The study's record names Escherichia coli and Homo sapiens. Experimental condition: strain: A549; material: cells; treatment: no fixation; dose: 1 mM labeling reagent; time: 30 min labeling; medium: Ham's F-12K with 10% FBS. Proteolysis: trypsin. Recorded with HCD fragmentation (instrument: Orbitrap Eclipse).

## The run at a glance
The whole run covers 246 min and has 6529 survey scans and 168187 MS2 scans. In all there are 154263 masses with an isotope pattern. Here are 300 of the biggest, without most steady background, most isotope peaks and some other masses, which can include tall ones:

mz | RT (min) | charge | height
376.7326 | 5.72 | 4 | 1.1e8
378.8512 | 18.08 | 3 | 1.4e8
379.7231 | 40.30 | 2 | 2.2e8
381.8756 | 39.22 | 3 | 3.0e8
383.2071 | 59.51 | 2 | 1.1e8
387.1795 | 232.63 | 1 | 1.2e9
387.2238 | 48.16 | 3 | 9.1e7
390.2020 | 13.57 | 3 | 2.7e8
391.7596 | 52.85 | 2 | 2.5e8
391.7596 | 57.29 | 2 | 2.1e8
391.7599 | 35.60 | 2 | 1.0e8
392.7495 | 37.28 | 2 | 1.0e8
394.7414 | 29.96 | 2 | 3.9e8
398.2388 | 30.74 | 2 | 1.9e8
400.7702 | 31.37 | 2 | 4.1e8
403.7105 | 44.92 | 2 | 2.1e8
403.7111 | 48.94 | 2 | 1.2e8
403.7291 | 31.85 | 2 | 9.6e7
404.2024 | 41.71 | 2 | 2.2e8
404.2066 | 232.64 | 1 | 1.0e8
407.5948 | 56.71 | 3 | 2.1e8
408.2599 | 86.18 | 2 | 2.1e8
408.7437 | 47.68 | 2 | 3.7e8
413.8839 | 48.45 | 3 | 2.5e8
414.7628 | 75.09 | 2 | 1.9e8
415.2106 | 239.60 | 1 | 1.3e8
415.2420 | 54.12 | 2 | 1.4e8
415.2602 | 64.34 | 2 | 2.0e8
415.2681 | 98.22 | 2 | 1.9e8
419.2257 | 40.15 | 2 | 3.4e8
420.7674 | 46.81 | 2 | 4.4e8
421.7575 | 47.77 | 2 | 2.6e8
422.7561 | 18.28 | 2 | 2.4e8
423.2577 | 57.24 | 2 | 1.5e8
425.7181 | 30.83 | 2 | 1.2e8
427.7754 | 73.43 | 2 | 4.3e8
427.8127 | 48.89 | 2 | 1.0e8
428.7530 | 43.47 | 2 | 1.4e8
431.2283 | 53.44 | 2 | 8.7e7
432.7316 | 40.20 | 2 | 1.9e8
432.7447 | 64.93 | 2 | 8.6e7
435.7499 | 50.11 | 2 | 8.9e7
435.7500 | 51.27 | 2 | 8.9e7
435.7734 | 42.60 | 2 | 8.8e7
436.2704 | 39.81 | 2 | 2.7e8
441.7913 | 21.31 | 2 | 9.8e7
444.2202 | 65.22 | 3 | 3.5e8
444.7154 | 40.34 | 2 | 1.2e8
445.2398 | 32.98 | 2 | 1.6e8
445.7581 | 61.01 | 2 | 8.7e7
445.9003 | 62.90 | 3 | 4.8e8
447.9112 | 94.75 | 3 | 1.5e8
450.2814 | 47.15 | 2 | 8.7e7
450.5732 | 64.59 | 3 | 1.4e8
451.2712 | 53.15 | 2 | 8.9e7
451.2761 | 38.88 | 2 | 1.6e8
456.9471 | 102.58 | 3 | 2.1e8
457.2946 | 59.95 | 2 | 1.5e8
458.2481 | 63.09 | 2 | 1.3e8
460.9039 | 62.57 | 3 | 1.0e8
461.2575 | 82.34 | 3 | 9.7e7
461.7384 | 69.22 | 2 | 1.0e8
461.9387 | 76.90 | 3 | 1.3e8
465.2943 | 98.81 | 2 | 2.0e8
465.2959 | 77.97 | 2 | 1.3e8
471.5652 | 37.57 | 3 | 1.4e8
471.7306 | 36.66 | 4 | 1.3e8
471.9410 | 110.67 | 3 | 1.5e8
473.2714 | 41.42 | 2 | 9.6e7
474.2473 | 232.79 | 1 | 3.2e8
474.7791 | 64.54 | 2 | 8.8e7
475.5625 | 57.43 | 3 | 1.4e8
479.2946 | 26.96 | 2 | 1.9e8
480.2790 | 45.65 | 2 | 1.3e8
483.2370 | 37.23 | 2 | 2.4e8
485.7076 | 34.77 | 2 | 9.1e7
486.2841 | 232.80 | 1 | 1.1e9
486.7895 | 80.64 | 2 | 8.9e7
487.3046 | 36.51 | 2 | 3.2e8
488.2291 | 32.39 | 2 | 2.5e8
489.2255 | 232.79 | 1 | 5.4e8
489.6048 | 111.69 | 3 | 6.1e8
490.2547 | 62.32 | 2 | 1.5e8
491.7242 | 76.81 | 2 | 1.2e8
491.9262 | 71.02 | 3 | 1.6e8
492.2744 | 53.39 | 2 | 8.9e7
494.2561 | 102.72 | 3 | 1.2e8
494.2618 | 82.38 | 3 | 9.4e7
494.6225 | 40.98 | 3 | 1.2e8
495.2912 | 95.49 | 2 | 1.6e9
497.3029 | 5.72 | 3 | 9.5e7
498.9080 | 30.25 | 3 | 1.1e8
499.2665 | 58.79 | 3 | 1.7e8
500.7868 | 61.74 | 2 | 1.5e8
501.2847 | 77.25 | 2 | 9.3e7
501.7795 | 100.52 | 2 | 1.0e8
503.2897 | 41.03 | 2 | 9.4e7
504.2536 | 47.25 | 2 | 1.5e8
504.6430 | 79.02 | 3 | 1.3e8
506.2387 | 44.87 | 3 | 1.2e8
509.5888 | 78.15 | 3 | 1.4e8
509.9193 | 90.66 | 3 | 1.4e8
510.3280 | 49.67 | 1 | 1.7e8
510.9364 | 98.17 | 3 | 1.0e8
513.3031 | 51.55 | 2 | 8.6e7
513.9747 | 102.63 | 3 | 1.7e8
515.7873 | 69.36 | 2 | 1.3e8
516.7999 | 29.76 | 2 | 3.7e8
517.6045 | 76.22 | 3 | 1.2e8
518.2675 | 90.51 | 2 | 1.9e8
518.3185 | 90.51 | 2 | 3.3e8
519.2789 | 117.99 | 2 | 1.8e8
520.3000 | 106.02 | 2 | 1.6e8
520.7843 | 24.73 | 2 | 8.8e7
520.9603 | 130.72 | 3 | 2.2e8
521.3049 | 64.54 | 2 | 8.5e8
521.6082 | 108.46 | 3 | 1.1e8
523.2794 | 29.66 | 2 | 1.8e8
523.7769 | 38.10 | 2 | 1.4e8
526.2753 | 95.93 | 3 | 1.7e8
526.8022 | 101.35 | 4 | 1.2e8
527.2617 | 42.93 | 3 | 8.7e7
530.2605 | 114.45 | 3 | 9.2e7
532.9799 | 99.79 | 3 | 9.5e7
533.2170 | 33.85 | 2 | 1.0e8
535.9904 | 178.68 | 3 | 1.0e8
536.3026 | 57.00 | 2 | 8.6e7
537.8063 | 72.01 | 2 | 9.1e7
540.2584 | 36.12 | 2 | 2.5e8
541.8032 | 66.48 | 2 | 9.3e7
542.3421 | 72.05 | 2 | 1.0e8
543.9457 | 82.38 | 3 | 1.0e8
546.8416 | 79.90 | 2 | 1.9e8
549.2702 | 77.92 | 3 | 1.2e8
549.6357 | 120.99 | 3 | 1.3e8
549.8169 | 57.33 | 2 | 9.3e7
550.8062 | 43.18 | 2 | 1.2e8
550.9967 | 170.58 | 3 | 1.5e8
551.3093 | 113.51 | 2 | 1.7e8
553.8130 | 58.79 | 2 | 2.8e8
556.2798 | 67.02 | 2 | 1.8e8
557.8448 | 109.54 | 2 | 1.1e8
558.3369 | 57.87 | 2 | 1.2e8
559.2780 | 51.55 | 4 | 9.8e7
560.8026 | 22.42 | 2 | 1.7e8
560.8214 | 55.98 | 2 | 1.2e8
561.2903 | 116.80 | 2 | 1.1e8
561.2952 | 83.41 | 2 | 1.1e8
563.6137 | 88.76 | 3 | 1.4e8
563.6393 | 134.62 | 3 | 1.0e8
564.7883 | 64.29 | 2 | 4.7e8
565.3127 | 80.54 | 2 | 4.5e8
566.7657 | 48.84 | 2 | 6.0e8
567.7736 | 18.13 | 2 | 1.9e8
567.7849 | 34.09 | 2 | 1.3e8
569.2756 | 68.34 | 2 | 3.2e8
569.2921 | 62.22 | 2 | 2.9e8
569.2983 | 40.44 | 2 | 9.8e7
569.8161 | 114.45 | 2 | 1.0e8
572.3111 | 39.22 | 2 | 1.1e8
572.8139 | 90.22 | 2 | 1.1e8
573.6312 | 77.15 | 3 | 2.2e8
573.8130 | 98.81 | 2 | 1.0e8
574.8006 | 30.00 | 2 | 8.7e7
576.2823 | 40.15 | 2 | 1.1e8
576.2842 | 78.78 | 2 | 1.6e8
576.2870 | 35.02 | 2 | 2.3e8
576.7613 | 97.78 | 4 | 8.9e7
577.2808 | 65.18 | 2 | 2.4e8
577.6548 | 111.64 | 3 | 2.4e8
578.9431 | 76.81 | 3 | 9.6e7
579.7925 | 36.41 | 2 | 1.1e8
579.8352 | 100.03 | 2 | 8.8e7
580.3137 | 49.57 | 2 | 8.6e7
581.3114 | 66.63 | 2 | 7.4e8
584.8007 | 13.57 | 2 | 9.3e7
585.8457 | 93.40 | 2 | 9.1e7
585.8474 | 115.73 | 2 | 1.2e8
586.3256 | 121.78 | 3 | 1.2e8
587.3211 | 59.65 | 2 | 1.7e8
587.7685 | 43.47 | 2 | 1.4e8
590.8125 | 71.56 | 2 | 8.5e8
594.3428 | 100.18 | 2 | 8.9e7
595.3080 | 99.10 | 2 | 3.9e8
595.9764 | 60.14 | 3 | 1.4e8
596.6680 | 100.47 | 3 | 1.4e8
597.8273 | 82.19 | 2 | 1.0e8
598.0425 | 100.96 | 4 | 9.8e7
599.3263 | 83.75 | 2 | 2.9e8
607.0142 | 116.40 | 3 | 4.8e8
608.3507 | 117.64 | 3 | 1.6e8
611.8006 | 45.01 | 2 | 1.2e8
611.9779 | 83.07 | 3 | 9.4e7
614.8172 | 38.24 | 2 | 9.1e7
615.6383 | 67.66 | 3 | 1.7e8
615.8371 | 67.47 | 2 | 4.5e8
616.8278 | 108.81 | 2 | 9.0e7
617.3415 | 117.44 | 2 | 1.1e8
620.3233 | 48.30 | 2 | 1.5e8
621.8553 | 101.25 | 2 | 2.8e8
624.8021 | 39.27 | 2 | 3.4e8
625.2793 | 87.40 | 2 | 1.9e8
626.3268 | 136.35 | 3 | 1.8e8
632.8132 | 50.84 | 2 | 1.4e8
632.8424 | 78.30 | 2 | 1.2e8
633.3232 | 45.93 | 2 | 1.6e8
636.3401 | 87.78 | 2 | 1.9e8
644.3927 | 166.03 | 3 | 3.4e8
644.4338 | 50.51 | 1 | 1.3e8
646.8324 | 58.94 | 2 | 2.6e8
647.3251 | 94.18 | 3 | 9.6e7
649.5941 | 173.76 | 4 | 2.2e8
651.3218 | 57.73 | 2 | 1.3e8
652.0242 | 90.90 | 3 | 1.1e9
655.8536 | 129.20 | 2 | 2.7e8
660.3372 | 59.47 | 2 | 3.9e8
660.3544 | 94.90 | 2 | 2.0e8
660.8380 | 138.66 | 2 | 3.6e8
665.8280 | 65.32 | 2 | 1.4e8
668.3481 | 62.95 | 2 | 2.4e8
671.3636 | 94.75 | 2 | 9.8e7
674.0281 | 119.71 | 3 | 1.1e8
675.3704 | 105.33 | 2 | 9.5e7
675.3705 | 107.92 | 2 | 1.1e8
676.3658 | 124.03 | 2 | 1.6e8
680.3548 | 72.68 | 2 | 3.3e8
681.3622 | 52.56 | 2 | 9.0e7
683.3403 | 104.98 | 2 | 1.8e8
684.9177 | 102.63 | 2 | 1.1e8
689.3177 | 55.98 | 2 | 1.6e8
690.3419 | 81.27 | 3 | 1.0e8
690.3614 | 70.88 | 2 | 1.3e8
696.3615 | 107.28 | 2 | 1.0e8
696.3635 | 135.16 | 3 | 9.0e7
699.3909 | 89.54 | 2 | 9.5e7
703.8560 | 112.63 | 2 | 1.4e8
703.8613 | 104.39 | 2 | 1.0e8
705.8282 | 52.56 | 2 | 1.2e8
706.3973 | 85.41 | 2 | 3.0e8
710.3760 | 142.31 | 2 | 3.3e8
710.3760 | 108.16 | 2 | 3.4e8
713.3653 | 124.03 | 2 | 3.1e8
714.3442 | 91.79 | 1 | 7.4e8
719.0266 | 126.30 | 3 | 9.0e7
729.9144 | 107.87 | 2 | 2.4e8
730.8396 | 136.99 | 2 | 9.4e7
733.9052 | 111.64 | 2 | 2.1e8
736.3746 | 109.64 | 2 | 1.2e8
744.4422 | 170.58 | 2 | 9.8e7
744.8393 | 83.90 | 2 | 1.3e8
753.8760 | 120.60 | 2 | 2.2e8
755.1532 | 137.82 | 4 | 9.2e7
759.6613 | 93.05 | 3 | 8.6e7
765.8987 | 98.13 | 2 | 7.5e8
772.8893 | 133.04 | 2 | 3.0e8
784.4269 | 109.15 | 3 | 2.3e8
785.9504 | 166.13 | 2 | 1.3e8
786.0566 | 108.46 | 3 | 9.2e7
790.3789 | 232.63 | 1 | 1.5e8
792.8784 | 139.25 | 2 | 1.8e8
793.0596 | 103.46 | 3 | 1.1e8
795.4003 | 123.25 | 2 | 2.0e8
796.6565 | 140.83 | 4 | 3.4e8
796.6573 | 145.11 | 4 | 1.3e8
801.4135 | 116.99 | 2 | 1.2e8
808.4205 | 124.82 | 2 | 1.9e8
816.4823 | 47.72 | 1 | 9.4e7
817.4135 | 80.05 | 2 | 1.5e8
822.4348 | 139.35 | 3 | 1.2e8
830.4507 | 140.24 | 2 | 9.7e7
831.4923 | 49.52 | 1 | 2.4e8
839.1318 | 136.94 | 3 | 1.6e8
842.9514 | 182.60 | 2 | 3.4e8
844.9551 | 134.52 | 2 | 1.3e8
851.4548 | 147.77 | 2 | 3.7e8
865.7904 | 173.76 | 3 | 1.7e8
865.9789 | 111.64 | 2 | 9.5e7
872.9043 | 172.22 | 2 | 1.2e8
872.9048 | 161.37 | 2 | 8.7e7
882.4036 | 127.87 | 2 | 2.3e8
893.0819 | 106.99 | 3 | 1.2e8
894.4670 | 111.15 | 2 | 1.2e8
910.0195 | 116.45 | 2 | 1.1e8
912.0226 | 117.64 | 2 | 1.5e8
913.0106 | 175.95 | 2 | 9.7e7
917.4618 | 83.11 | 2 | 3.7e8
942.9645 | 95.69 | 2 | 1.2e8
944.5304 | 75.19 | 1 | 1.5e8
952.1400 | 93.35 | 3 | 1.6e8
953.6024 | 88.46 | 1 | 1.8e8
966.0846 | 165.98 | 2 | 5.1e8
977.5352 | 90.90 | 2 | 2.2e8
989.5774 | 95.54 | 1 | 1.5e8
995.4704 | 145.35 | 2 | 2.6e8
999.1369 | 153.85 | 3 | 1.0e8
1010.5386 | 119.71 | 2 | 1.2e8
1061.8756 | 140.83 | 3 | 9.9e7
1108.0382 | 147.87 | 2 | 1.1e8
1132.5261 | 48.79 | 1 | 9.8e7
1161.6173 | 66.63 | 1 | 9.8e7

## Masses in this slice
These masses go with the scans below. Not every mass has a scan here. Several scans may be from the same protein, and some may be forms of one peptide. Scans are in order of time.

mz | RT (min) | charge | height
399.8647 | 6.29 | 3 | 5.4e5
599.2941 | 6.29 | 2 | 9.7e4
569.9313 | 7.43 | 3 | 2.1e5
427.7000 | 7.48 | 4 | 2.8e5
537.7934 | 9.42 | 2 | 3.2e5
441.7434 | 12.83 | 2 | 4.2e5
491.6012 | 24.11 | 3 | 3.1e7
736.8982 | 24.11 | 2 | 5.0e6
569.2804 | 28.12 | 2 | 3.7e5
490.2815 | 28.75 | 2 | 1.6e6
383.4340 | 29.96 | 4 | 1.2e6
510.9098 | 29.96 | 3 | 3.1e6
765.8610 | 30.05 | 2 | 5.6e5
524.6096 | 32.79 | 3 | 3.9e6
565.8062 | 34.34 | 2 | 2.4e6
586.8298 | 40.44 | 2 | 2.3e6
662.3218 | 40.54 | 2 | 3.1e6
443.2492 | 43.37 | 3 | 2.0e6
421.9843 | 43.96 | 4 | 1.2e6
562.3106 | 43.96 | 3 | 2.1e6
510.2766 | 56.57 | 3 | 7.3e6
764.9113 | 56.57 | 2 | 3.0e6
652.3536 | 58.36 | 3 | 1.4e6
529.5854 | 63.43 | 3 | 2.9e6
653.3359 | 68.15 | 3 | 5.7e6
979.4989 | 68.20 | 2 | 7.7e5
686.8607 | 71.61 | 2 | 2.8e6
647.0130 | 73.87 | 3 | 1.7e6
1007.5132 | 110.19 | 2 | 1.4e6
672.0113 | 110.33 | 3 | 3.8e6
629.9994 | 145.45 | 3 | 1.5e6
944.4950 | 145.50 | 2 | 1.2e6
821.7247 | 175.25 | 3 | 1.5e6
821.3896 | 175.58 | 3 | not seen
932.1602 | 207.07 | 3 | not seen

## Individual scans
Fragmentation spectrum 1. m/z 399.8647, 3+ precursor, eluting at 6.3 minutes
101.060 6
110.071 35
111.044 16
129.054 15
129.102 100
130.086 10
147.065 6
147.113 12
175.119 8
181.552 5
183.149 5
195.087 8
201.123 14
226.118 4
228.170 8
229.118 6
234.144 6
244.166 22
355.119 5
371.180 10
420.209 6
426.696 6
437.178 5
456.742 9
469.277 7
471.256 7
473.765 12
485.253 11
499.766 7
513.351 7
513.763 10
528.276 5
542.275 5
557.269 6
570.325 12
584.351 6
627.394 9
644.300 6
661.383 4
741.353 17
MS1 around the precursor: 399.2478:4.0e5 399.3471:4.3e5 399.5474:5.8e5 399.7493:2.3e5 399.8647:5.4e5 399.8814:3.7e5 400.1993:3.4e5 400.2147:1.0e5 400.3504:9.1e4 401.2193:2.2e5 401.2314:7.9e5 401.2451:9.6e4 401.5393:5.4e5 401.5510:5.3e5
Fragment assignments: {"110.071": "immonium H", "129.102": "y(1)-H2O+", "130.086": "y(1)-NH3+", "147.113": "y(1)+", "244.166": "y(2)+", "355.119": "b(3)+", "513.351": "y(4)+", "627.394": "y(5)+"}
Top hit: C[Carbamidomethyl]GHTN[Deamidated]NLRPK, good, 90%
Protein: Ubiquitin-ribosomal protein eL40 fusion protein (UBA52, P62987)

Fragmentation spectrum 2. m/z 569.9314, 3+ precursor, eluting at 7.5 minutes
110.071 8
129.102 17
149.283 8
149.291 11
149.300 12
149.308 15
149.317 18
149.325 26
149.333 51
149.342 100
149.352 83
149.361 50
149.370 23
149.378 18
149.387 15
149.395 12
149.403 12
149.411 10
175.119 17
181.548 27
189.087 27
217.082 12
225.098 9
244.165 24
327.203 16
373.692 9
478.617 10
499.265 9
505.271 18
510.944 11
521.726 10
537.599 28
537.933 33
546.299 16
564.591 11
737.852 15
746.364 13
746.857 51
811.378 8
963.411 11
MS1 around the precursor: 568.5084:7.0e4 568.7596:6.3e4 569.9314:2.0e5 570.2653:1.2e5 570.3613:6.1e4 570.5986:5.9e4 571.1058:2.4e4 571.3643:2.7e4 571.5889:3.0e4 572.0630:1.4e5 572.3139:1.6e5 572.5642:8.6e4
Fragment assignments: {"175.119": "y(1)+", "189.087": "a(2)+", "217.082": "b(2)+", "373.692": "y(6)++", "546.299": "y(4)+"}
Top hit: SEEERTTEAEKNER, good, 90%
Protein: Moesin (MSN, P26038)

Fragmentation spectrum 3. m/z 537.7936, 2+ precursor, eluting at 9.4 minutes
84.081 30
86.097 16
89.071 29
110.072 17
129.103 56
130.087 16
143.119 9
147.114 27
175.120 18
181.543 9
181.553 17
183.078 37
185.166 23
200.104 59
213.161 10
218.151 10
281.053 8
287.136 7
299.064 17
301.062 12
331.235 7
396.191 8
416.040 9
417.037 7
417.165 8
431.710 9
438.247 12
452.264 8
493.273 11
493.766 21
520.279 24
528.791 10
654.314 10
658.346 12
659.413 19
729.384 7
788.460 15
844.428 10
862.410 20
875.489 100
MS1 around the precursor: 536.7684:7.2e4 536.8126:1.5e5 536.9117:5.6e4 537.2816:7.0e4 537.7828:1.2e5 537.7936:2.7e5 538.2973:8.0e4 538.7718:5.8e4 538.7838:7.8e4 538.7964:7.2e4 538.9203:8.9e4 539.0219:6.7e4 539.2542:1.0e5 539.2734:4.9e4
Fragment assignments: {"84.081": "immonium K-NH3", "86.097": "immonium L/I", "129.103": "y(1)-H2O+", "130.087": "y(1)-NH3+", "147.114": "y(1)+", "183.078": "b(2)-NH3+", "200.104": "b(2)+", "218.151": "y(2)+", "287.136": "b(3)+", "331.235": "y(3)+", "417.165": "int(SEAE)", "438.247": "y(8)++", "493.273": "y(9)-H2O++", "493.766": "y(9)-NH3++", "528.791": "parent-H2O++", "659.413": "y(6)+", "788.460": "y(7)+", "875.489": "y(8)+"}
Top hit: AQSEAEKLAK, firm, 99%
Protein: Moesin (MSN, P26038)

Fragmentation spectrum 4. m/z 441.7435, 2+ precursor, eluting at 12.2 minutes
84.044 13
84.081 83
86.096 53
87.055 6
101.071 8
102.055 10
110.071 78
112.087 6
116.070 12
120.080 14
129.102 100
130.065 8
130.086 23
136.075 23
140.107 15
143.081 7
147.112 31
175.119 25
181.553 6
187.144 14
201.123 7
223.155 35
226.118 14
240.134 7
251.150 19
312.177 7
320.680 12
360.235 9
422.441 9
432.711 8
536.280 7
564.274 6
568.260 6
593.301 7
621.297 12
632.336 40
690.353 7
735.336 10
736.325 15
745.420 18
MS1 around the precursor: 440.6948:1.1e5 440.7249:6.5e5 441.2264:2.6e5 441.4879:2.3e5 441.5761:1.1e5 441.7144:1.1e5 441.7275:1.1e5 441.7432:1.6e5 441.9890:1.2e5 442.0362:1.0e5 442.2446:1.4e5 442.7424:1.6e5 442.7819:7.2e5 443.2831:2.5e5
Fragment assignments: {"84.044": "immonium E-H2O", "86.096": "immonium L/I", "101.071": "immonium Q", "102.055": "immonium E", "110.071": "immonium H", "112.087": "immonium R-NH3", "175.119": "y(1)+", "223.155": "a(2)+", "251.150": "b(2)+", "632.336": "y(5)+", "690.353": "b(6)-H2O+", "745.420": "y(6)+"}
Top hit: HLSEQLR, speculative, 30%; alternatively HISEQLR, speculative, 30%; alternatively HLVEAASR, speculative, 5%
Protein: Autophagy-related protein 16-1 (ATG16L1, Q676U5) (or a close relative), if the peptide is right

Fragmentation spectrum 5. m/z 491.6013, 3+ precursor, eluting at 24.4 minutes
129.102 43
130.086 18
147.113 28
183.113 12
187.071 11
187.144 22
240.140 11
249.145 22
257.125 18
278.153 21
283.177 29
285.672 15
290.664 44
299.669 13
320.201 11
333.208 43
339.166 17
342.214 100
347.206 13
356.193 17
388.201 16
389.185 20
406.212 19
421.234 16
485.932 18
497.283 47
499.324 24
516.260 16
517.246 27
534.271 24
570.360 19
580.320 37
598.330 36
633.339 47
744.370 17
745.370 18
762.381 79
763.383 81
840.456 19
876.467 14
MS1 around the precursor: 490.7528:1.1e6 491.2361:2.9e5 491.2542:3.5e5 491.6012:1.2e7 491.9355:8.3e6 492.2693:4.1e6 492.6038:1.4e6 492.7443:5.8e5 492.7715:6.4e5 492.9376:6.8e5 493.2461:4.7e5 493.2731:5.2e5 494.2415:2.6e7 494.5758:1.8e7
Fragment assignments: {"129.102": "y(1)-H2O+", "130.086": "y(1)-NH3+", "147.113": "y(1)+", "240.140": "b(4)-H2O++", "249.145": "b(4)++", "257.125": "int(QQ)", "278.153": "y(2)+", "290.664": "b(5)-H2O++", "299.669": "b(5)++", "347.206": "b(6)-H2O++", "356.193": "int(VQQ)", "388.201": "y(3)-H2O+", "389.185": "y(3)-NH3+", "406.212": "y(3)+", "497.283": "b(4)+", "516.260": "y(4)-H2O+", "517.246": "y(4)-NH3+", "534.271": "y(4)+", "580.320": "b(5)-H2O+", "598.330": "b(5)+", "633.339": "y(5)+", "744.370": "y(6)-H2O+", "762.381": "y(6)+", "840.456": "b(7)+"}
Top hit: RKPDTIEVQQMK, firm, 99%
Protein: Moesin (MSN, P26038) (or a close relative)

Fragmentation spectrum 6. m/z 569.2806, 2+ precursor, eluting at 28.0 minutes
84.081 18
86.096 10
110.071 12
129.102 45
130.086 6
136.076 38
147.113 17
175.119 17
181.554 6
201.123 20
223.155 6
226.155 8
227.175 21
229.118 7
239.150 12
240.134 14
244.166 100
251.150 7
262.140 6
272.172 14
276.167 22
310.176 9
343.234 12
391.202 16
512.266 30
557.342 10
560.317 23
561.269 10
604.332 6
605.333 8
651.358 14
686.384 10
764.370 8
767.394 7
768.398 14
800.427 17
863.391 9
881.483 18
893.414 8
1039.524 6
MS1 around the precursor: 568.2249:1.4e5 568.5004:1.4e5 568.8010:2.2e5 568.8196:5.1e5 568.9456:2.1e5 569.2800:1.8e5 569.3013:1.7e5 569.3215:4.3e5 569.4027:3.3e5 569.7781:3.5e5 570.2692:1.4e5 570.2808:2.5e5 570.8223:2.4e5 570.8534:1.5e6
Fragment assignments: {"136.076": "immonium Y", "175.119": "y(1)+", "272.172": "y(2)+", "557.342": "y(4)+", "686.384": "y(5)+", "800.427": "y(6)+"}
Top hit: SSYNEK[Propionyl]TPR, fair, 75%
Protein: Golgi-resident adenosine 3',5'-bisphosphate 3'-phosphatase (BPNT2, Q9NX62), if the peptide is right

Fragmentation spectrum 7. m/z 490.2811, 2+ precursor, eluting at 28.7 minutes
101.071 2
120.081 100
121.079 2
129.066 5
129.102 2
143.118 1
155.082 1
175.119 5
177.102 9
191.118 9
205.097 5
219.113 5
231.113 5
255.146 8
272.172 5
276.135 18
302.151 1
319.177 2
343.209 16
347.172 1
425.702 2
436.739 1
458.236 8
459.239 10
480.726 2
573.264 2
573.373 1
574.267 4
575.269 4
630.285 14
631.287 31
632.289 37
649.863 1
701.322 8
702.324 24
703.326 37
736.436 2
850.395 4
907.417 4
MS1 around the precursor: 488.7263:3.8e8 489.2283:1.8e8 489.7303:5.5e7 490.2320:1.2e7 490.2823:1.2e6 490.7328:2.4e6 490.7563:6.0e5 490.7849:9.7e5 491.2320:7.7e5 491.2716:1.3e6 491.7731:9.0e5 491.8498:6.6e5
Fragment assignments: {"175.119": "y(1)+", "573.373": "y(4)+", "736.436": "y(5)+"}
Top hit: DKYK[Propionyl]TLR, speculative, 35%
Protein: Moesin (MSN, P26038) (or a close relative), if the peptide is right

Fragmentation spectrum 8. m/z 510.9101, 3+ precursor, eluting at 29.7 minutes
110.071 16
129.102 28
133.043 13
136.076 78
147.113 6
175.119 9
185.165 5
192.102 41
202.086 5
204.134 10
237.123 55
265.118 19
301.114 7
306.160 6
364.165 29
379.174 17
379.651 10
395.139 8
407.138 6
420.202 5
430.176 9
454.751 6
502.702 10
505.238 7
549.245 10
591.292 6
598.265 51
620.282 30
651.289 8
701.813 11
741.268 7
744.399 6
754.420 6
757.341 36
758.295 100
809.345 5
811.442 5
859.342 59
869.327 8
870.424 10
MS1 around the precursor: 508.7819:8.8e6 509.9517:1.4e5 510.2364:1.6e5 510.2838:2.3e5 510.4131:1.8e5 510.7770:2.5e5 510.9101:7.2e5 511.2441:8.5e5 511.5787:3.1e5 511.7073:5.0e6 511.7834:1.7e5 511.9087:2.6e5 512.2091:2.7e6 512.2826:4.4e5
Fragment assignments: {"110.071": "immonium H", "175.119": "y(1)+", "301.114": "int(AND)", "306.160": "y(2)+", "379.174": "y(6)++", "420.202": "y(3)+", "505.238": "parent-NH3+++", "549.245": "y(4)+", "620.282": "y(5)+", "651.289": "y(11)++", "701.813": "y(12)++", "757.341": "y(6)+", "870.424": "y(7)+"}
Top hit: KTANDMIHAENMR, firm, 99%
Protein: Moesin (MSN, P26038)
Probably co-isolated: YTC[Carbamidomethyl]SFC[Carbamidomethyl]GK (2+, m/z 511.71): y(1)+ 147.113, y(2)+ 204.134, b(2)+ 265.118, y(3)+ 364.165, y(5)+ 598.265, y(6)+ 758.295, y(7)+ 859.342

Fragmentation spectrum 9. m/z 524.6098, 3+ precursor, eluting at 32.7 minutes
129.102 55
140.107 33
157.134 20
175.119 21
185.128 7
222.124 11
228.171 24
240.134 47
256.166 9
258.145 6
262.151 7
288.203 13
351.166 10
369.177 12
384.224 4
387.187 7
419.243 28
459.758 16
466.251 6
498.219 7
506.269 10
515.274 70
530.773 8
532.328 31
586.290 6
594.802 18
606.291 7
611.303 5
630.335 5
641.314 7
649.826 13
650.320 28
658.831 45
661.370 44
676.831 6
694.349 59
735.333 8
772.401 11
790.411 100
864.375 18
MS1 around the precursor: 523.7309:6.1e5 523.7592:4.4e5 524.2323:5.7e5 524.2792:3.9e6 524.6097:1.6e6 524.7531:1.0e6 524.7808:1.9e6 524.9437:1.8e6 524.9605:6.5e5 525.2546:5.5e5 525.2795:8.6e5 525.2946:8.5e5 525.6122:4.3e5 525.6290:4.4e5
Fragment assignments: {"157.134": "a(1)+", "175.119": "y(1)+", "228.171": "a(2)+", "256.166": "b(2)+", "384.224": "b(3)+", "466.251": "y(7)++", "530.773": "y(8)++", "586.290": "y(9)-NH3++", "594.802": "y(9)++", "649.826": "y(10)-H2O++", "650.320": "y(10)-NH3++", "658.831": "y(10)++", "694.349": "y(11)++"}
Top hit: K[Propionyl]AQQELEEQTRR, tentative, 60%; alternatively [Propionyl]-KAQQELEEQTRR, speculative, 30%
Localization is not certain.
Protein: Moesin (MSN, P26038)

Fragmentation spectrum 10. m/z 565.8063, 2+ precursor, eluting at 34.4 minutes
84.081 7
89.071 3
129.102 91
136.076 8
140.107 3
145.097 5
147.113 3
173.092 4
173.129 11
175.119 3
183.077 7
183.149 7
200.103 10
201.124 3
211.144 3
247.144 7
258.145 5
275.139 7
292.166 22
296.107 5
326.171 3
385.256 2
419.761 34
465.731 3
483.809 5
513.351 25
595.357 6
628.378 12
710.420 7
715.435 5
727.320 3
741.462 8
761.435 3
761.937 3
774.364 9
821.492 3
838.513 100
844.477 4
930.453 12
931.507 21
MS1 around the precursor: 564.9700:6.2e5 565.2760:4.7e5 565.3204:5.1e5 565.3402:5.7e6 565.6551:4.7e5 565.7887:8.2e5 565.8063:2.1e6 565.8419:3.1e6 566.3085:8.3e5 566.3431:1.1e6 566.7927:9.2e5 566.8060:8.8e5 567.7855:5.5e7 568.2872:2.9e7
Fragment assignments: {"84.081": "immonium K-NH3", "129.102": "y(1)-H2O+", "147.113": "y(1)+", "183.077": "b(2)-NH3+", "200.103": "b(2)+", "201.124": "y(2)-NH3+", "715.435": "y(6)+", "844.477": "y(7)+", "931.507": "y(8)+"}
Top hit: AQSEAEK[Propionyl]LAK, tentative, 40%
Protein: Moesin (MSN, P26038), if the peptide is right

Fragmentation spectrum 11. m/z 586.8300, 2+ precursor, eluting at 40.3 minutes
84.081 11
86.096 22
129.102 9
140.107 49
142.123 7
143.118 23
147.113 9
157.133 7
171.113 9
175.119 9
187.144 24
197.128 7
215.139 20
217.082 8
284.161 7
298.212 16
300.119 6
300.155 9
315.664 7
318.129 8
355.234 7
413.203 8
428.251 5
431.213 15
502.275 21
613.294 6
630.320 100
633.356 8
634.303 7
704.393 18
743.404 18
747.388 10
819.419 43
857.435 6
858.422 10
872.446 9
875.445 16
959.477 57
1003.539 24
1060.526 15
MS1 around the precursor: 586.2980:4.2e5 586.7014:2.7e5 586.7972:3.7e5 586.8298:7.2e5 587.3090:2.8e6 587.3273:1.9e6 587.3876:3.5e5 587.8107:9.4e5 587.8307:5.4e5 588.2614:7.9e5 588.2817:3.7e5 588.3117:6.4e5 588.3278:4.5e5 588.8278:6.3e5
Fragment assignments: -
Top hit: no peptide assigned

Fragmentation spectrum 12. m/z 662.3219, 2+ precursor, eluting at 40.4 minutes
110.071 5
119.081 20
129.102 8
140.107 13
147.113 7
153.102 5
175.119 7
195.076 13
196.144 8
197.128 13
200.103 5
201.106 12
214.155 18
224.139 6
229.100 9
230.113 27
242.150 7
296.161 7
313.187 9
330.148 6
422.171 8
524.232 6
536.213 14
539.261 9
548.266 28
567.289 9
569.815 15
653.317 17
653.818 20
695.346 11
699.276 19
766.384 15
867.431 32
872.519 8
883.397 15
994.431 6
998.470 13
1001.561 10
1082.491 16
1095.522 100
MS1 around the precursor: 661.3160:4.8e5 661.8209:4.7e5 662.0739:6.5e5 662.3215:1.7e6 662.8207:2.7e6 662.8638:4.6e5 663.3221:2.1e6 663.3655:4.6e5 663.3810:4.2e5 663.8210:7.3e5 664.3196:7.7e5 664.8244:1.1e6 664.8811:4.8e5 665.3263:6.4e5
Fragment assignments: {"129.102": "y(1)-H2O+", "147.113": "y(1)+", "214.155": "a(2)+", "224.139": "b(2)-H2O+", "242.150": "b(2)+", "296.161": "b(3)-NH3+", "313.187": "b(3)+", "422.171": "y(3)+", "536.213": "y(4)+", "653.317": "parent-H2O++", "653.818": "parent-H2O++ isotope", "699.276": "y(5)+", "883.397": "y(6)+", "994.431": "y(7)-NH3+", "1082.491": "y(8)+"}
Top hit: QLAQK[Propionyl]YNC[Carbamidomethyl]DK, good, 90%
Protein: Ubiquitin-ribosomal protein eL40 fusion protein (UBA52, P62987)

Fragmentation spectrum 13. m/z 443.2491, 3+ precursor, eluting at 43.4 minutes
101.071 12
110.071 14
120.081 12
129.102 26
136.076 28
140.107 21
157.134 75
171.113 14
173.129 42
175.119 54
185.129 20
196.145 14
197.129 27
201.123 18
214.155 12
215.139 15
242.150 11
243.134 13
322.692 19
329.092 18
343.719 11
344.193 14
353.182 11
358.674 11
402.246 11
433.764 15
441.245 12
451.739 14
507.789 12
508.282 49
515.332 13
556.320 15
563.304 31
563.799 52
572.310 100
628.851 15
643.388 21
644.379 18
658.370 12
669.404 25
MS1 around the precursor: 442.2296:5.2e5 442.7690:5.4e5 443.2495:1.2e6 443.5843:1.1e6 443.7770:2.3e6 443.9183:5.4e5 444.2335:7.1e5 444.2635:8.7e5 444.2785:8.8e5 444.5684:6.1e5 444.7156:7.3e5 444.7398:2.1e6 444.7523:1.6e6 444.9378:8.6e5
Fragment assignments: {"101.071": "immonium Q", "157.134": "a(2)+", "175.119": "y(1)+", "185.129": "b(2)+", "215.139": "int(LE-CO)", "243.134": "int(LE)", "322.692": "y(4)++", "507.789": "y(7)++", "563.304": "y(8)-H2O++", "563.799": "y(8)-NH3++", "572.310": "y(8)++", "628.851": "y(9)++", "644.379": "y(4)+"}
Top hit: ALELEQERK[Propionyl]R, fair, 80%
Protein: Moesin (MSN, P26038), if the peptide is right

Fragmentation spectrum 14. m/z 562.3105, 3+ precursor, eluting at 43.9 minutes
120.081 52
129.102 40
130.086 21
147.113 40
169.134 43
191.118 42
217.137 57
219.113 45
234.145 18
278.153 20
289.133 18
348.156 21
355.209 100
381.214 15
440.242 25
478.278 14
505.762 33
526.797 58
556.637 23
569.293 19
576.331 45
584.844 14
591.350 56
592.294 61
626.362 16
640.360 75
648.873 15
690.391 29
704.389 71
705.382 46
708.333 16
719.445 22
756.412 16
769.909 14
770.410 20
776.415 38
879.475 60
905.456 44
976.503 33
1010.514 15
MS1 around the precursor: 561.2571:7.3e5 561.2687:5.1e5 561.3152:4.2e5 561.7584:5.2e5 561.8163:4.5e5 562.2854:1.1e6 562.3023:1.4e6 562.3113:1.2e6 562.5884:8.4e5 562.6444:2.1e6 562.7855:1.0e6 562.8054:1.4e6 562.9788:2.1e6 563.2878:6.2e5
Against scan 5, the neutral mass is about 212.13 Da heavier. Recurring here: scan 5's y(1)+ and y(2)+. Moved by the same mass, divided by the ion's charge: scan 5's b(4)++ to 355.209 (b(5)++ here).
Fragment assignments: {"129.102": "y(1)-H2O+", "130.086": "y(1)-NH3+", "147.113": "y(1)+", "278.153": "y(2)+", "355.209": "b(5)++", "526.797": "b(8)++", "556.637": "parent-NH3+++", "576.331": "b(9)++", "640.360": "b(10)++", "704.389": "b(11)++", "769.909": "b(12)++", "770.410": "b(12)++ isotope"}
Top hit: RRK[Propionyl]PDTIEVQQMK, good, 85%
Protein: Moesin (MSN, P26038) (or a close relative)

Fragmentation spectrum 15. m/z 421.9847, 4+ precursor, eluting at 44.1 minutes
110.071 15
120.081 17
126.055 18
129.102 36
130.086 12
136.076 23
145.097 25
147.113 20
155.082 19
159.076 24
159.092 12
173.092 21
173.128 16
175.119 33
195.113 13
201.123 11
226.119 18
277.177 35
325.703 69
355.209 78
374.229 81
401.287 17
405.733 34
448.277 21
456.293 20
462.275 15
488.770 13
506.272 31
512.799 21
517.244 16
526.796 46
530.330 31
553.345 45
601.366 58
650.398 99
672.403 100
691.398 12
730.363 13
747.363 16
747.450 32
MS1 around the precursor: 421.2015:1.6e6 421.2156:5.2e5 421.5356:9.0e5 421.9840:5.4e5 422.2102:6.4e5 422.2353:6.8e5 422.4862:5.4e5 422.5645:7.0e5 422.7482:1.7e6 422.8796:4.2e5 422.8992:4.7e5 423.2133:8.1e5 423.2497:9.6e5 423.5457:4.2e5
Fragment assignments: {"129.102": "y(1)-H2O+", "130.086": "y(1)-NH3+", "147.113": "y(1)+", "355.209": "b(5)++", "405.733": "b(6)++", "462.275": "b(7)++", "517.244": "y(4)-NH3+", "526.796": "b(8)++", "691.398": "b(5)-H2O+"}
Top hit: RRK[Propionyl]PDTIEVQQMK, tentative, 40%
Protein: Moesin (MSN, P26038) (or a close relative), if the peptide is right

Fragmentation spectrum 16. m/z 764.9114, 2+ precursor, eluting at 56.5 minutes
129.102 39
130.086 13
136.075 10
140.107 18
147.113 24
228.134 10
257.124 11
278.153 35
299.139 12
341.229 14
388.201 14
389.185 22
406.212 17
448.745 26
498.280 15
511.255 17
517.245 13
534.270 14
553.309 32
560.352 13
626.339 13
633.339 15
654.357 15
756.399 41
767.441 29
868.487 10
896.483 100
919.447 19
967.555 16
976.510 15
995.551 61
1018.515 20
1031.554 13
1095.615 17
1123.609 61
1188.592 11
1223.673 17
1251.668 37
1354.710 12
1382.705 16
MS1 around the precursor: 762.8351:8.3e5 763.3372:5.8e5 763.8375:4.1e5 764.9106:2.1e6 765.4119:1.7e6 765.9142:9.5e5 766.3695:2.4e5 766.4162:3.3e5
Compared with scan 5, this peptide measures about 56.03 Da heavier. The peaks in common include scan 5's y(1)+, y(2)+, y(3)+, y(4)+ and y(5)+. Shifted by that mass: scan 5's b(4)+ to 553.309, b(5)+ to 654.357, b(7)+ to 896.483.
Fragment assignments: {"129.102": "y(1)-H2O+", "130.086": "y(1)-NH3+", "147.113": "y(1)+", "228.134": "int(VQ)", "257.124": "int(QQ)", "278.153": "y(2)+", "341.229": "b(2)+", "388.201": "y(3)-H2O+", "389.185": "y(3)-NH3+", "406.212": "y(3)+", "448.745": "b(7)++", "498.280": "b(8)++", "517.245": "y(4)-NH3+", "534.270": "y(4)+", "553.309": "b(4)+", "626.339": "b(10)++", "633.339": "y(5)+", "654.357": "b(5)+", "756.399": "parent-NH3++", "767.441": "b(6)+", "868.487": "a(7)+", "896.483": "b(7)+", "967.555": "a(8)+", "976.510": "y(8)+", "995.551": "b(8)+", "1095.615": "a(9)+", "1123.609": "b(9)+", "1188.592": "y(10)+", "1223.673": "a(10)+", "1251.668": "b(10)+", "1354.710": "y(11)-H2O+", "1382.705": "b(11)+"}
Top hit: RK[Propionyl]PDTIEVQQMK, good, 90%
Protein: Moesin (MSN, P26038) (or a close relative)

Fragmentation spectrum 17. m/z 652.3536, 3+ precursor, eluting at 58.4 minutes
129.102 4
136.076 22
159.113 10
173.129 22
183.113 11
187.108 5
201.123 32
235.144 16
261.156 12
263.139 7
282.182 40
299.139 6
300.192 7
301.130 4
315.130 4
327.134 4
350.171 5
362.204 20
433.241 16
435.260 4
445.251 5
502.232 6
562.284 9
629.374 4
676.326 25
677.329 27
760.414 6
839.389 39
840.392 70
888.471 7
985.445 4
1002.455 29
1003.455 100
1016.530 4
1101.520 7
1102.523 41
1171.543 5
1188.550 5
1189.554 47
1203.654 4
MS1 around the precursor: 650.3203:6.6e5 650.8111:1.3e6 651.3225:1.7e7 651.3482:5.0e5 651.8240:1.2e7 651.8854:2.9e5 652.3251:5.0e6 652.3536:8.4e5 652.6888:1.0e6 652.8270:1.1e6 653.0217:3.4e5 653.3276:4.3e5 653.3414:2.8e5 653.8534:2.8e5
Fragment assignments: {"445.251": "y(4)+", "629.374": "y(5)+", "760.414": "y(6)+", "888.471": "y(7)+", "1016.530": "y(8)+"}
Top hit: RKPDTIEVQQMK[Propionyl]AQAR, tentative, 40%
Protein: Moesin (MSN, P26038) (or a close relative), if the peptide is right

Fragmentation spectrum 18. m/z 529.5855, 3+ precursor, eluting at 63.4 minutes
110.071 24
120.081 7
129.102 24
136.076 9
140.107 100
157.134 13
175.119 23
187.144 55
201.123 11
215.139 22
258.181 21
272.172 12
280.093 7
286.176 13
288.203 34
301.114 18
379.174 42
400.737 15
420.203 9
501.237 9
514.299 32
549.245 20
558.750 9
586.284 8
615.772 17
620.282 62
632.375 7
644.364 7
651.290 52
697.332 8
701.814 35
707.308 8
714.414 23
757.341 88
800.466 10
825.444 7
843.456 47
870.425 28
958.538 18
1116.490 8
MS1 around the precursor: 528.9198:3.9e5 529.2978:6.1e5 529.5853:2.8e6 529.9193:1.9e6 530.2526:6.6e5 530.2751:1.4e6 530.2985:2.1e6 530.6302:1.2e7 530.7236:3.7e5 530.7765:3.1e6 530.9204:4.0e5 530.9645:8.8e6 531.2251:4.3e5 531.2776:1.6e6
Against scan 8, this peptide measures about 56.03 Da heavier. Shared peaks include scan 8's y(3)+, y(4)+, y(5)+, y(6)+, y(6)++, y(7)+, y(11)++ and y(12)++.
Fragment assignments: {"110.071": "immonium H", "157.134": "a(1)+", "175.119": "y(1)+", "258.181": "a(2)+", "286.176": "b(2)+", "301.114": "int(AND)", "379.174": "y(6)++", "420.203": "y(3)+", "501.237": "y(8)++", "549.245": "y(4)+", "558.750": "y(9)++", "586.284": "b(5)+", "615.772": "y(10)++", "620.282": "y(5)+", "651.290": "y(11)++", "701.814": "y(12)++", "757.341": "y(6)+", "870.425": "y(7)+", "1116.490": "y(9)+"}
Top hit: K[Propionyl]TANDMIHAENMR, good, 85%
Protein: Moesin (MSN, P26038)

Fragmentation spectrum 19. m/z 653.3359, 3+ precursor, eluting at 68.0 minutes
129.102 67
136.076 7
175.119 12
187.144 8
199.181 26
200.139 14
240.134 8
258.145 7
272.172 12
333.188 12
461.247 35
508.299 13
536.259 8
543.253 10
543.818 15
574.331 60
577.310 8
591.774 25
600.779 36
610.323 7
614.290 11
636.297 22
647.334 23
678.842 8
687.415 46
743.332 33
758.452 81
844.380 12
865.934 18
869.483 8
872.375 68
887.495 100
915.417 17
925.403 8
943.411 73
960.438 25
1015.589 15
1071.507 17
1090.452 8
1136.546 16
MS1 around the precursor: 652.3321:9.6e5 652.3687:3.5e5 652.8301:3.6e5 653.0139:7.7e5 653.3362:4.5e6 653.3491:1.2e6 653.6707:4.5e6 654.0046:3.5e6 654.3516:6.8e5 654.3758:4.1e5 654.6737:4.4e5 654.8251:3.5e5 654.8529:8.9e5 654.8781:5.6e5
Fragment assignments: {"175.119": "y(1)+", "200.139": "int(AK)", "240.134": "int(KE-H2O)", "258.145": "int(KE)", "333.188": "y(3)+", "461.247": "y(4)+", "508.299": "y(9)++", "536.259": "b(9)++", "543.253": "b(4)+", "543.818": "y(10)++", "574.331": "y(5)+", "591.774": "b(10)-H2O++", "600.779": "b(10)++", "610.323": "y(16)+++", "614.290": "b(5)+", "636.297": "b(11)++", "647.334": "parent-H2O+++", "687.415": "y(6)+", "743.332": "b(6)+", "758.452": "y(7)+", "844.380": "a(7)+", "869.483": "y(8)-H2O+", "872.375": "b(7)+", "887.495": "y(8)+", "915.417": "a(8)+", "925.403": "b(8)-H2O+", "943.411": "b(8)+", "1015.589": "y(9)+", "1071.507": "b(9)+"}
Top hit: ERQEAEEAKEALLQASR, firm, 99%
Protein: Moesin (MSN, P26038)

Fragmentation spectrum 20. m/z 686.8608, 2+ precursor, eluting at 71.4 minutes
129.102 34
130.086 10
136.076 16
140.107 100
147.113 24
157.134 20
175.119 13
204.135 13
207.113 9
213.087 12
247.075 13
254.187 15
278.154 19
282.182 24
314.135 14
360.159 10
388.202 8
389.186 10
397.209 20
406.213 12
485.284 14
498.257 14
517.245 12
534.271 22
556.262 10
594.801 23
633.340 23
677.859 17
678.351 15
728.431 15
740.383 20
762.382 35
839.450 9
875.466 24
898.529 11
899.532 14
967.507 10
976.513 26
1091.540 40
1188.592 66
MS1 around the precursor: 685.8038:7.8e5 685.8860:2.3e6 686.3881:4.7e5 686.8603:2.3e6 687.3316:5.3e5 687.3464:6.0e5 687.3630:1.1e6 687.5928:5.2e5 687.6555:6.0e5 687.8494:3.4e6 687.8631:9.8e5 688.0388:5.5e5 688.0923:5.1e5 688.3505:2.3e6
Against scan 16, this peptide measures about 156.10 Da lighter. The peaks in common include that scan's y(1)+, y(2)+, y(3)+, y(4)+, y(5)+, y(8)+ and y(10)+. Moved by the same mass: that scan's b(4)+ to 397.209 (b(3)+ here), b(5)+ to 498.257 (b(4)+ here), b(7)+ to 740.383 (b(6)+ here), b(8)+ to 839.450 (b(7)+ here), b(9)+ to 967.507 (b(8)+ here).
Fragment assignments: {"129.102": "y(1)-H2O+", "130.086": "y(1)-NH3+", "147.113": "y(1)+", "157.134": "a(1)+", "213.087": "int(PD)", "254.187": "a(2)+", "278.154": "y(2)+", "282.182": "b(2)+", "314.135": "int(PDT)", "388.202": "y(3)-H2O+", "389.186": "y(3)-NH3+", "397.209": "b(3)+", "406.213": "y(3)+", "498.257": "b(4)+", "517.245": "y(4)-NH3+", "534.271": "y(4)+", "556.262": "int(PDTIE)", "594.801": "y(10)++", "633.340": "y(5)+", "677.859": "parent-H2O++", "678.351": "parent-NH3++", "740.383": "b(6)+", "762.382": "y(6)+", "839.450": "b(7)+", "875.466": "y(7)+", "967.507": "b(8)+", "976.513": "y(8)+", "1091.540": "y(9)+", "1188.592": "y(10)+"}
Top hit: K[Propionyl]PDTIEVQQMK, fair, 80%; alternatively [Propionyl]-KPDTIEVQQMK, speculative, 10%
Localization is not certain.
Protein: Moesin (MSN, P26038) (or a close relative)

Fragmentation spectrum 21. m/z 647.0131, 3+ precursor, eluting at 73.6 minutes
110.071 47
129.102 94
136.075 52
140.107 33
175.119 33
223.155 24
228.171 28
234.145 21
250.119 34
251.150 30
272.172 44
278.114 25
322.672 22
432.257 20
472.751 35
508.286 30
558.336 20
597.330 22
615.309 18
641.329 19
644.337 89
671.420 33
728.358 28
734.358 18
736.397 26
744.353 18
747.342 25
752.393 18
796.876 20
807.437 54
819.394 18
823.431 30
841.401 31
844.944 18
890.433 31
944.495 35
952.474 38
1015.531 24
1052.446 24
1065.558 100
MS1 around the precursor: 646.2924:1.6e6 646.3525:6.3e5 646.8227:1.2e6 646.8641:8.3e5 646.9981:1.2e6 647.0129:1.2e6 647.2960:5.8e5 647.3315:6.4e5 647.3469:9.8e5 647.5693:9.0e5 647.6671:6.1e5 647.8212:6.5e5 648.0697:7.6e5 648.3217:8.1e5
Fragment assignments: {"110.071": "immonium H", "129.102": "y(1)-H2O+", "223.155": "a(2)+", "234.145": "y(2)+", "251.150": "b(2)+", "819.394": "y(7)+", "844.944": "y(15)++", "890.433": "y(8)+"}
Top hit: HLK[Propionyl]ALTSELANARDESK, speculative, 35%
Protein: Moesin (MSN, P26038), if the peptide is right

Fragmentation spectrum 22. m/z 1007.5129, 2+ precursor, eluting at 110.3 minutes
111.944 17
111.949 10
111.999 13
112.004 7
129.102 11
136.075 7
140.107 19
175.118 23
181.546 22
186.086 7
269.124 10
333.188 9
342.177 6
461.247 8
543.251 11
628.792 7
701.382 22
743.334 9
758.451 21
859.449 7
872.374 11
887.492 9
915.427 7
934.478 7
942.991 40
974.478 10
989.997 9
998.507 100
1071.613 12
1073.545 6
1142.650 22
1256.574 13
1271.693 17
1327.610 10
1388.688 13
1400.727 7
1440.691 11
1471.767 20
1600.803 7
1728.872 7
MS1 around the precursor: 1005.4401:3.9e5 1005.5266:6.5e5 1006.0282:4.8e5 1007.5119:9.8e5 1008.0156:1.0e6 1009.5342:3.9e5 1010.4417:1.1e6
Compared with scan 19, this peptide measures about 56.03 Da heavier. The peaks in common include scan 19's b(4)+, b(6)+, b(7)+, y(1)+, y(3)+, y(4)+, y(7)+ and y(8)+. Shifted by that mass, divided by the ion's charge: scan 19's b(10)++ to 628.792, y(9)+ to 1071.613.
Fragment assignments: {"175.118": "y(1)+", "269.124": "b(2)-NH3+", "333.188": "y(3)+", "461.247": "y(4)+", "543.251": "b(4)+", "628.792": "b(10)++", "743.334": "b(6)+", "758.451": "y(7)+", "872.374": "b(7)+", "887.492": "y(8)+", "934.478": "y(16)-NH3++", "942.991": "y(16)++", "998.507": "parent-H2O++", "1071.613": "y(9)+", "1142.650": "y(10)+", "1256.574": "b(10)+", "1271.693": "y(11)+", "1327.610": "b(11)+", "1400.727": "y(12)+", "1440.691": "b(12)+", "1471.767": "y(13)+", "1600.803": "y(14)+", "1728.872": "y(15)+"}
Top hit: ERQEAEEAK[Propionyl]EALLQASR, good, 90%
Protein: Moesin (MSN, P26038)

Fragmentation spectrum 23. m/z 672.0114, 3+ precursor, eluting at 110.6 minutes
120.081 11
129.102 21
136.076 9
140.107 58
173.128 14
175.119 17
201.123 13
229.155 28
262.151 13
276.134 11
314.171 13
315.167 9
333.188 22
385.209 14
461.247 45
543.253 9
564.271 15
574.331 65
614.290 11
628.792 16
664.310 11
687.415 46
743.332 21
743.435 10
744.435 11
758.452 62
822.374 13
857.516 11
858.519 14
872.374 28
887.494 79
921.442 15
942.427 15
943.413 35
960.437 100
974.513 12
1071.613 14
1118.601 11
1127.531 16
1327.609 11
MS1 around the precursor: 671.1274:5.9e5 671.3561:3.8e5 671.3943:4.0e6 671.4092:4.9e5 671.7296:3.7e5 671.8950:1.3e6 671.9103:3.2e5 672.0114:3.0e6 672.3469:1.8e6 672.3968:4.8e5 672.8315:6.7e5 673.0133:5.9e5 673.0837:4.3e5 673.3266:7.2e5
The same neutral mass as scan 22, at another charge and at about the same time. Shared peaks include scan 22's b(10)++, b(11)+, y(1)+, y(3)+, y(4)+, y(7)+, y(8)+ and y(9)+.
Fragment assignments: {"175.119": "y(1)+", "262.151": "y(2)+", "314.171": "int(K[Propionyl]E)", "333.188": "y(3)+", "385.209": "int(EAK[Propionyl])", "461.247": "y(4)+", "543.253": "b(4)+", "564.271": "b(9)++", "574.331": "y(5)+", "614.290": "b(5)+", "628.792": "b(10)++", "664.310": "b(11)++", "687.415": "y(6)+", "743.332": "b(6)+", "758.452": "y(7)+", "872.374": "b(7)+", "887.494": "y(8)+", "943.413": "b(8)+", "1071.613": "y(9)+", "1127.531": "b(9)+", "1327.609": "b(11)+"}
Top hit: ERQEAEEAK[Propionyl]EALLQASR, good, 90%
Protein: Moesin (MSN, P26038)

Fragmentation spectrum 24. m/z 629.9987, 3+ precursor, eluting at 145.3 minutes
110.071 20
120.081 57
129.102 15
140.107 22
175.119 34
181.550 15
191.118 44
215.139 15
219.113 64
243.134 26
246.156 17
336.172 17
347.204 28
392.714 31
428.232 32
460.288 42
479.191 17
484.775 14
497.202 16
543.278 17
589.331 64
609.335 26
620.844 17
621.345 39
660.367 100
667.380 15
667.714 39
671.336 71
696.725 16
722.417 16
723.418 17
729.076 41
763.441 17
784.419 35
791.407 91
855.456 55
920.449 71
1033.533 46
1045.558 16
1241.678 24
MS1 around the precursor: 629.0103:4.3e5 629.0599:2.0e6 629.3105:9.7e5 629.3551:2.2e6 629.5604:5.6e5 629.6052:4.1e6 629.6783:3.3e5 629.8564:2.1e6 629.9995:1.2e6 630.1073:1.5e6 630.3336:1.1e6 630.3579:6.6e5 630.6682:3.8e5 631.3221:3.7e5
Fragment assignments: {"175.119": "y(1)+", "215.139": "int(LT)", "243.134": "int(LE)", "246.156": "y(2)+", "336.172": "b(5)++", "347.204": "y(3)+", "392.714": "b(6)++", "428.232": "b(7)++", "460.288": "y(4)+", "484.775": "b(8)++", "543.278": "b(4)+", "589.331": "y(5)+", "609.335": "y(11)++", "660.367": "y(6)+", "671.336": "b(5)+", "784.419": "b(6)+", "791.407": "y(7)+", "855.456": "b(7)+", "920.449": "y(8)+", "1033.533": "y(9)+"}
Top hit: [Propionyl]-KTQEQLALEMAELTAR, tentative, 55%; alternatively K[Propionyl]TQEQLALEMAELTAR, speculative, 20%
Localization is not certain.
Protein: Moesin (MSN, P26038), if the peptide is right

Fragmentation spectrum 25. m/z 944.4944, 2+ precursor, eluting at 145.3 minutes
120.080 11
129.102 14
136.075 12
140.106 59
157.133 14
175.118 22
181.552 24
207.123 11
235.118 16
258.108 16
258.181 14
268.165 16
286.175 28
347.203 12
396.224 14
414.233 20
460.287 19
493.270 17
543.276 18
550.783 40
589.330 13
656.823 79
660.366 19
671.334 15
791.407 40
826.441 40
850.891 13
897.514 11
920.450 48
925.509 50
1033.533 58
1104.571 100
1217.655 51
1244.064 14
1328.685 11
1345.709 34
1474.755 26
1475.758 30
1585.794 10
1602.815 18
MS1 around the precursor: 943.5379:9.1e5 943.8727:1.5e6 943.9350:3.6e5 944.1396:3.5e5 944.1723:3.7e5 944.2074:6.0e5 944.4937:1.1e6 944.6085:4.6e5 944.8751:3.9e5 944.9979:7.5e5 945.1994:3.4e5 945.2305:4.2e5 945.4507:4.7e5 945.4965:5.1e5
Fragment assignments: {"157.133": "a(1)+", "175.118": "y(1)+", "258.108": "int(QE)", "258.181": "a(2)+", "268.165": "b(2)-H2O+", "286.175": "b(2)+", "347.203": "y(3)+", "396.224": "b(3)-H2O+", "414.233": "b(3)+", "460.287": "y(4)+", "543.276": "b(4)+", "589.330": "y(5)+", "660.366": "y(6)+", "671.334": "b(5)+", "791.407": "y(7)+", "920.450": "y(8)+", "1033.533": "y(9)+", "1104.571": "y(10)+", "1217.655": "y(11)+", "1328.685": "y(12)-NH3+", "1345.709": "y(12)+", "1474.755": "y(13)+", "1475.758": "y(13)+ isotope", "1585.794": "y(14)-NH3+", "1602.815": "y(14)+"}
Top hit: K[Propionyl]TQEQLALEMAELTAR, good, 85%
Protein: Moesin (MSN, P26038)

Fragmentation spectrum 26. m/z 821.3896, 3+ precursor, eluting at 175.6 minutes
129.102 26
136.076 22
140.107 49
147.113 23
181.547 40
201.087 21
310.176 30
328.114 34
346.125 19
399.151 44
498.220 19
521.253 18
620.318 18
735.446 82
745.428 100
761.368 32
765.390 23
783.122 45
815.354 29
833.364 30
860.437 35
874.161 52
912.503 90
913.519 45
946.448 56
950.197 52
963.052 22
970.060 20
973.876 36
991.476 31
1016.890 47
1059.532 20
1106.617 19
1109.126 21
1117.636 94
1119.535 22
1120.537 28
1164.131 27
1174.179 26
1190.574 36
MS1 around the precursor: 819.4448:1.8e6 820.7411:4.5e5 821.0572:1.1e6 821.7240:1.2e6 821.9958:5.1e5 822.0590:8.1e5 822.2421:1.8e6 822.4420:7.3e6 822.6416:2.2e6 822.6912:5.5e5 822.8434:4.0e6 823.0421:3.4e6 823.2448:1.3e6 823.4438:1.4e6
Fragment assignments: {"129.102": "y(1)-H2O+", "147.113": "y(1)+", "328.114": "b(3)-H2O+", "346.125": "b(3)+", "399.151": "b(4)-H2O+", "498.220": "b(5)-H2O+", "761.368": "y(6)+", "860.437": "y(7)+", "991.476": "y(8)+", "1119.535": "y(9)+", "1120.537": "y(9)+ isotope", "1190.574": "y(10)+"}
Top hit: ESEAVEWQQK[Carbamidomethyl]AQMVQEDLEK, speculative, 35%
Protein: Moesin (MSN, P26038), if the peptide is right

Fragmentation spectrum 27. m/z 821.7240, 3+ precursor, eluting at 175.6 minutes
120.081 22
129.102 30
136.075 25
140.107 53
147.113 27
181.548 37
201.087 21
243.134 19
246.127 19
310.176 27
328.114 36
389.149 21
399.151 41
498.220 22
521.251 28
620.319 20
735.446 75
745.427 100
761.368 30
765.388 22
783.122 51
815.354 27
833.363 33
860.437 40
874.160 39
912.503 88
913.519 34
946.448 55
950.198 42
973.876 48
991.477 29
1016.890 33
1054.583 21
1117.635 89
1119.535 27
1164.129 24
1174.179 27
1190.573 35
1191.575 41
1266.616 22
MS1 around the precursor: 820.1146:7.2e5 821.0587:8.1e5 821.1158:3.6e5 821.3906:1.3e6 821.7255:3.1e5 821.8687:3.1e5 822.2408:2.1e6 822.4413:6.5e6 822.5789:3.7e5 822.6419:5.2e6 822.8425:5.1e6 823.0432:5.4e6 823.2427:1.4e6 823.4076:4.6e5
Fragment assignments: {"129.102": "y(1)-H2O+", "147.113": "y(1)+", "328.114": "b(3)-H2O+", "399.151": "b(4)-H2O+", "498.220": "b(5)-H2O+", "761.368": "y(6)+", "860.437": "y(7)+", "991.477": "y(8)+", "1119.535": "y(9)+", "1190.573": "y(10)+", "1191.575": "y(10)+ isotope"}
Top hit: ESEAVEWQQK[Propionyl]AQMVQEDLEK via the M+2 peak, tentative, 40%
Protein: Moesin (MSN, P26038), if the peptide is right

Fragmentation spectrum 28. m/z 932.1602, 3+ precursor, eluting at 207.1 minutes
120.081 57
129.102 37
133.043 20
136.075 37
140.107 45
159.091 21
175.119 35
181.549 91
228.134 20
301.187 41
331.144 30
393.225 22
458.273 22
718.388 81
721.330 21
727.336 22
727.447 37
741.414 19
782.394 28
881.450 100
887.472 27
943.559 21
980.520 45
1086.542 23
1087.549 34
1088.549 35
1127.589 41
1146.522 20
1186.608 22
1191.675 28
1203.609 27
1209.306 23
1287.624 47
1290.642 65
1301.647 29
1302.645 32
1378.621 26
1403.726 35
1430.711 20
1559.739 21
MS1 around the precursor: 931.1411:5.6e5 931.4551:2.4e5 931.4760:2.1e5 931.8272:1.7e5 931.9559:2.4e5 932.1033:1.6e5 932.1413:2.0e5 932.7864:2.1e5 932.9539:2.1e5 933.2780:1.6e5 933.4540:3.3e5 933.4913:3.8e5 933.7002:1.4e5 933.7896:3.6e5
Fragment assignments: -
Top hit: unknown

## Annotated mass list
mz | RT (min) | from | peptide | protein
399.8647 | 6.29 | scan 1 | C[Carbamidomethyl]GHTN[Deamidated]NLRPK | UBA52
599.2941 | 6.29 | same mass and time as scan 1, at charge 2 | C[Carbamidomethyl]GHTN[Deamidated]NLRPK | UBA52
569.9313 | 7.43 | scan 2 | SEEERTTEAEKNER | MSN
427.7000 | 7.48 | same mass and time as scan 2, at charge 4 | SEEERTTEAEKNER | MSN
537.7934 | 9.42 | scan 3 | AQSEAEKLAK | MSN
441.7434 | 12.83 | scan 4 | HLSEQLR (only a guess) | ATG16L1 (or a close relative), if the peptide is right
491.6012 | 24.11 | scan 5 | RKPDTIEVQQMK | MSN (or a close relative)
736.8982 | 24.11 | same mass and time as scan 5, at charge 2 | RKPDTIEVQQMK | MSN (or a close relative)
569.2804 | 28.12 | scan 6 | SSYNEK[Propionyl]TPR (uncertain) | BPNT2, if the peptide is right
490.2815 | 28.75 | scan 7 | DKYK[Propionyl]TLR (only a guess) | MSN (or a close relative), if the peptide is right
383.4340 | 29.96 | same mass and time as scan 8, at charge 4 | KTANDMIHAENMR | MSN
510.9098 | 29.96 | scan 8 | KTANDMIHAENMR | MSN
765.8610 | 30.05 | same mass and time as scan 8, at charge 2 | KTANDMIHAENMR | MSN
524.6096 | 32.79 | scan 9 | K[Propionyl]AQQELEEQTRR (site uncertain) | MSN
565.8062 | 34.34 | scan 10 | AQSEAEK[Propionyl]LAK (only a guess) | MSN, if the peptide is right
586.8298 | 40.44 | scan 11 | unknown | -
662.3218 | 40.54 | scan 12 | QLAQK[Propionyl]YNC[Carbamidomethyl]DK | UBA52
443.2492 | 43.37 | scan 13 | ALELEQERK[Propionyl]R (uncertain) | MSN, if the peptide is right
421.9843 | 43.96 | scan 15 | RRK[Propionyl]PDTIEVQQMK (only a guess) | MSN (or a close relative), if the peptide is right
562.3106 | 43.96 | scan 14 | RRK[Propionyl]PDTIEVQQMK | MSN (or a close relative)
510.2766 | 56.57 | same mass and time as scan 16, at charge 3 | RK[Propionyl]PDTIEVQQMK | MSN (or a close relative)
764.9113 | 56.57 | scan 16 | RK[Propionyl]PDTIEVQQMK | MSN (or a close relative)
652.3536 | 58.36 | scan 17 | RKPDTIEVQQMK[Propionyl]AQAR (only a guess) | MSN (or a close relative), if the peptide is right
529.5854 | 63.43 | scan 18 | K[Propionyl]TANDMIHAENMR | MSN
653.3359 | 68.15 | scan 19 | ERQEAEEAKEALLQASR | MSN
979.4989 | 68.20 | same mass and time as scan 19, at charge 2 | ERQEAEEAKEALLQASR | MSN
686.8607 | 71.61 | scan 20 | K[Propionyl]PDTIEVQQMK (site uncertain) | MSN (or a close relative)
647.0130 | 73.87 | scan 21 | HLK[Propionyl]ALTSELANARDESK (only a guess) | MSN, if the peptide is right
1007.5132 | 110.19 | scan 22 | ERQEAEEAK[Propionyl]EALLQASR | MSN
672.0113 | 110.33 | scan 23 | ERQEAEEAK[Propionyl]EALLQASR | MSN
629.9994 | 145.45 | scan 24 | [Propionyl]-KTQEQLALEMAELTAR (uncertain) | MSN, if the peptide is right
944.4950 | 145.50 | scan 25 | K[Propionyl]TQEQLALEMAELTAR | MSN
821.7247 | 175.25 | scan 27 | ESEAVEWQQK[Propionyl]AQMVQEDLEK via the M+2 peak (only a guess) | MSN, if the peptide is right
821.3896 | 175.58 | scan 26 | ESEAVEWQQK[Carbamidomethyl]AQMVQEDLEK (only a guess) | MSN, if the peptide is right
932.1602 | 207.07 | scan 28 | unknown | -

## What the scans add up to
- Scans 1 and 12: 2 peptides of Ubiquitin-ribosomal protein eL40 fusion protein (UBA52, P62987). These scans cover residues 84-93 and 115-124 of its 128 residues.
- Scans 2, 3, 5, 8, 9, 14, 16, 18, 19, 20, 22, 23 and 25: 9 peptides of Moesin (MSN, P26038). These scans cover residues 294-306, 360-371, 382-408, 412-427, 504-517 and 538-550 of its 577 residues. 3 of the peptides could also come from a close relative. Scans 7, 10, 13, 15, 17, 21, 24, 26 and 27 may belong here too.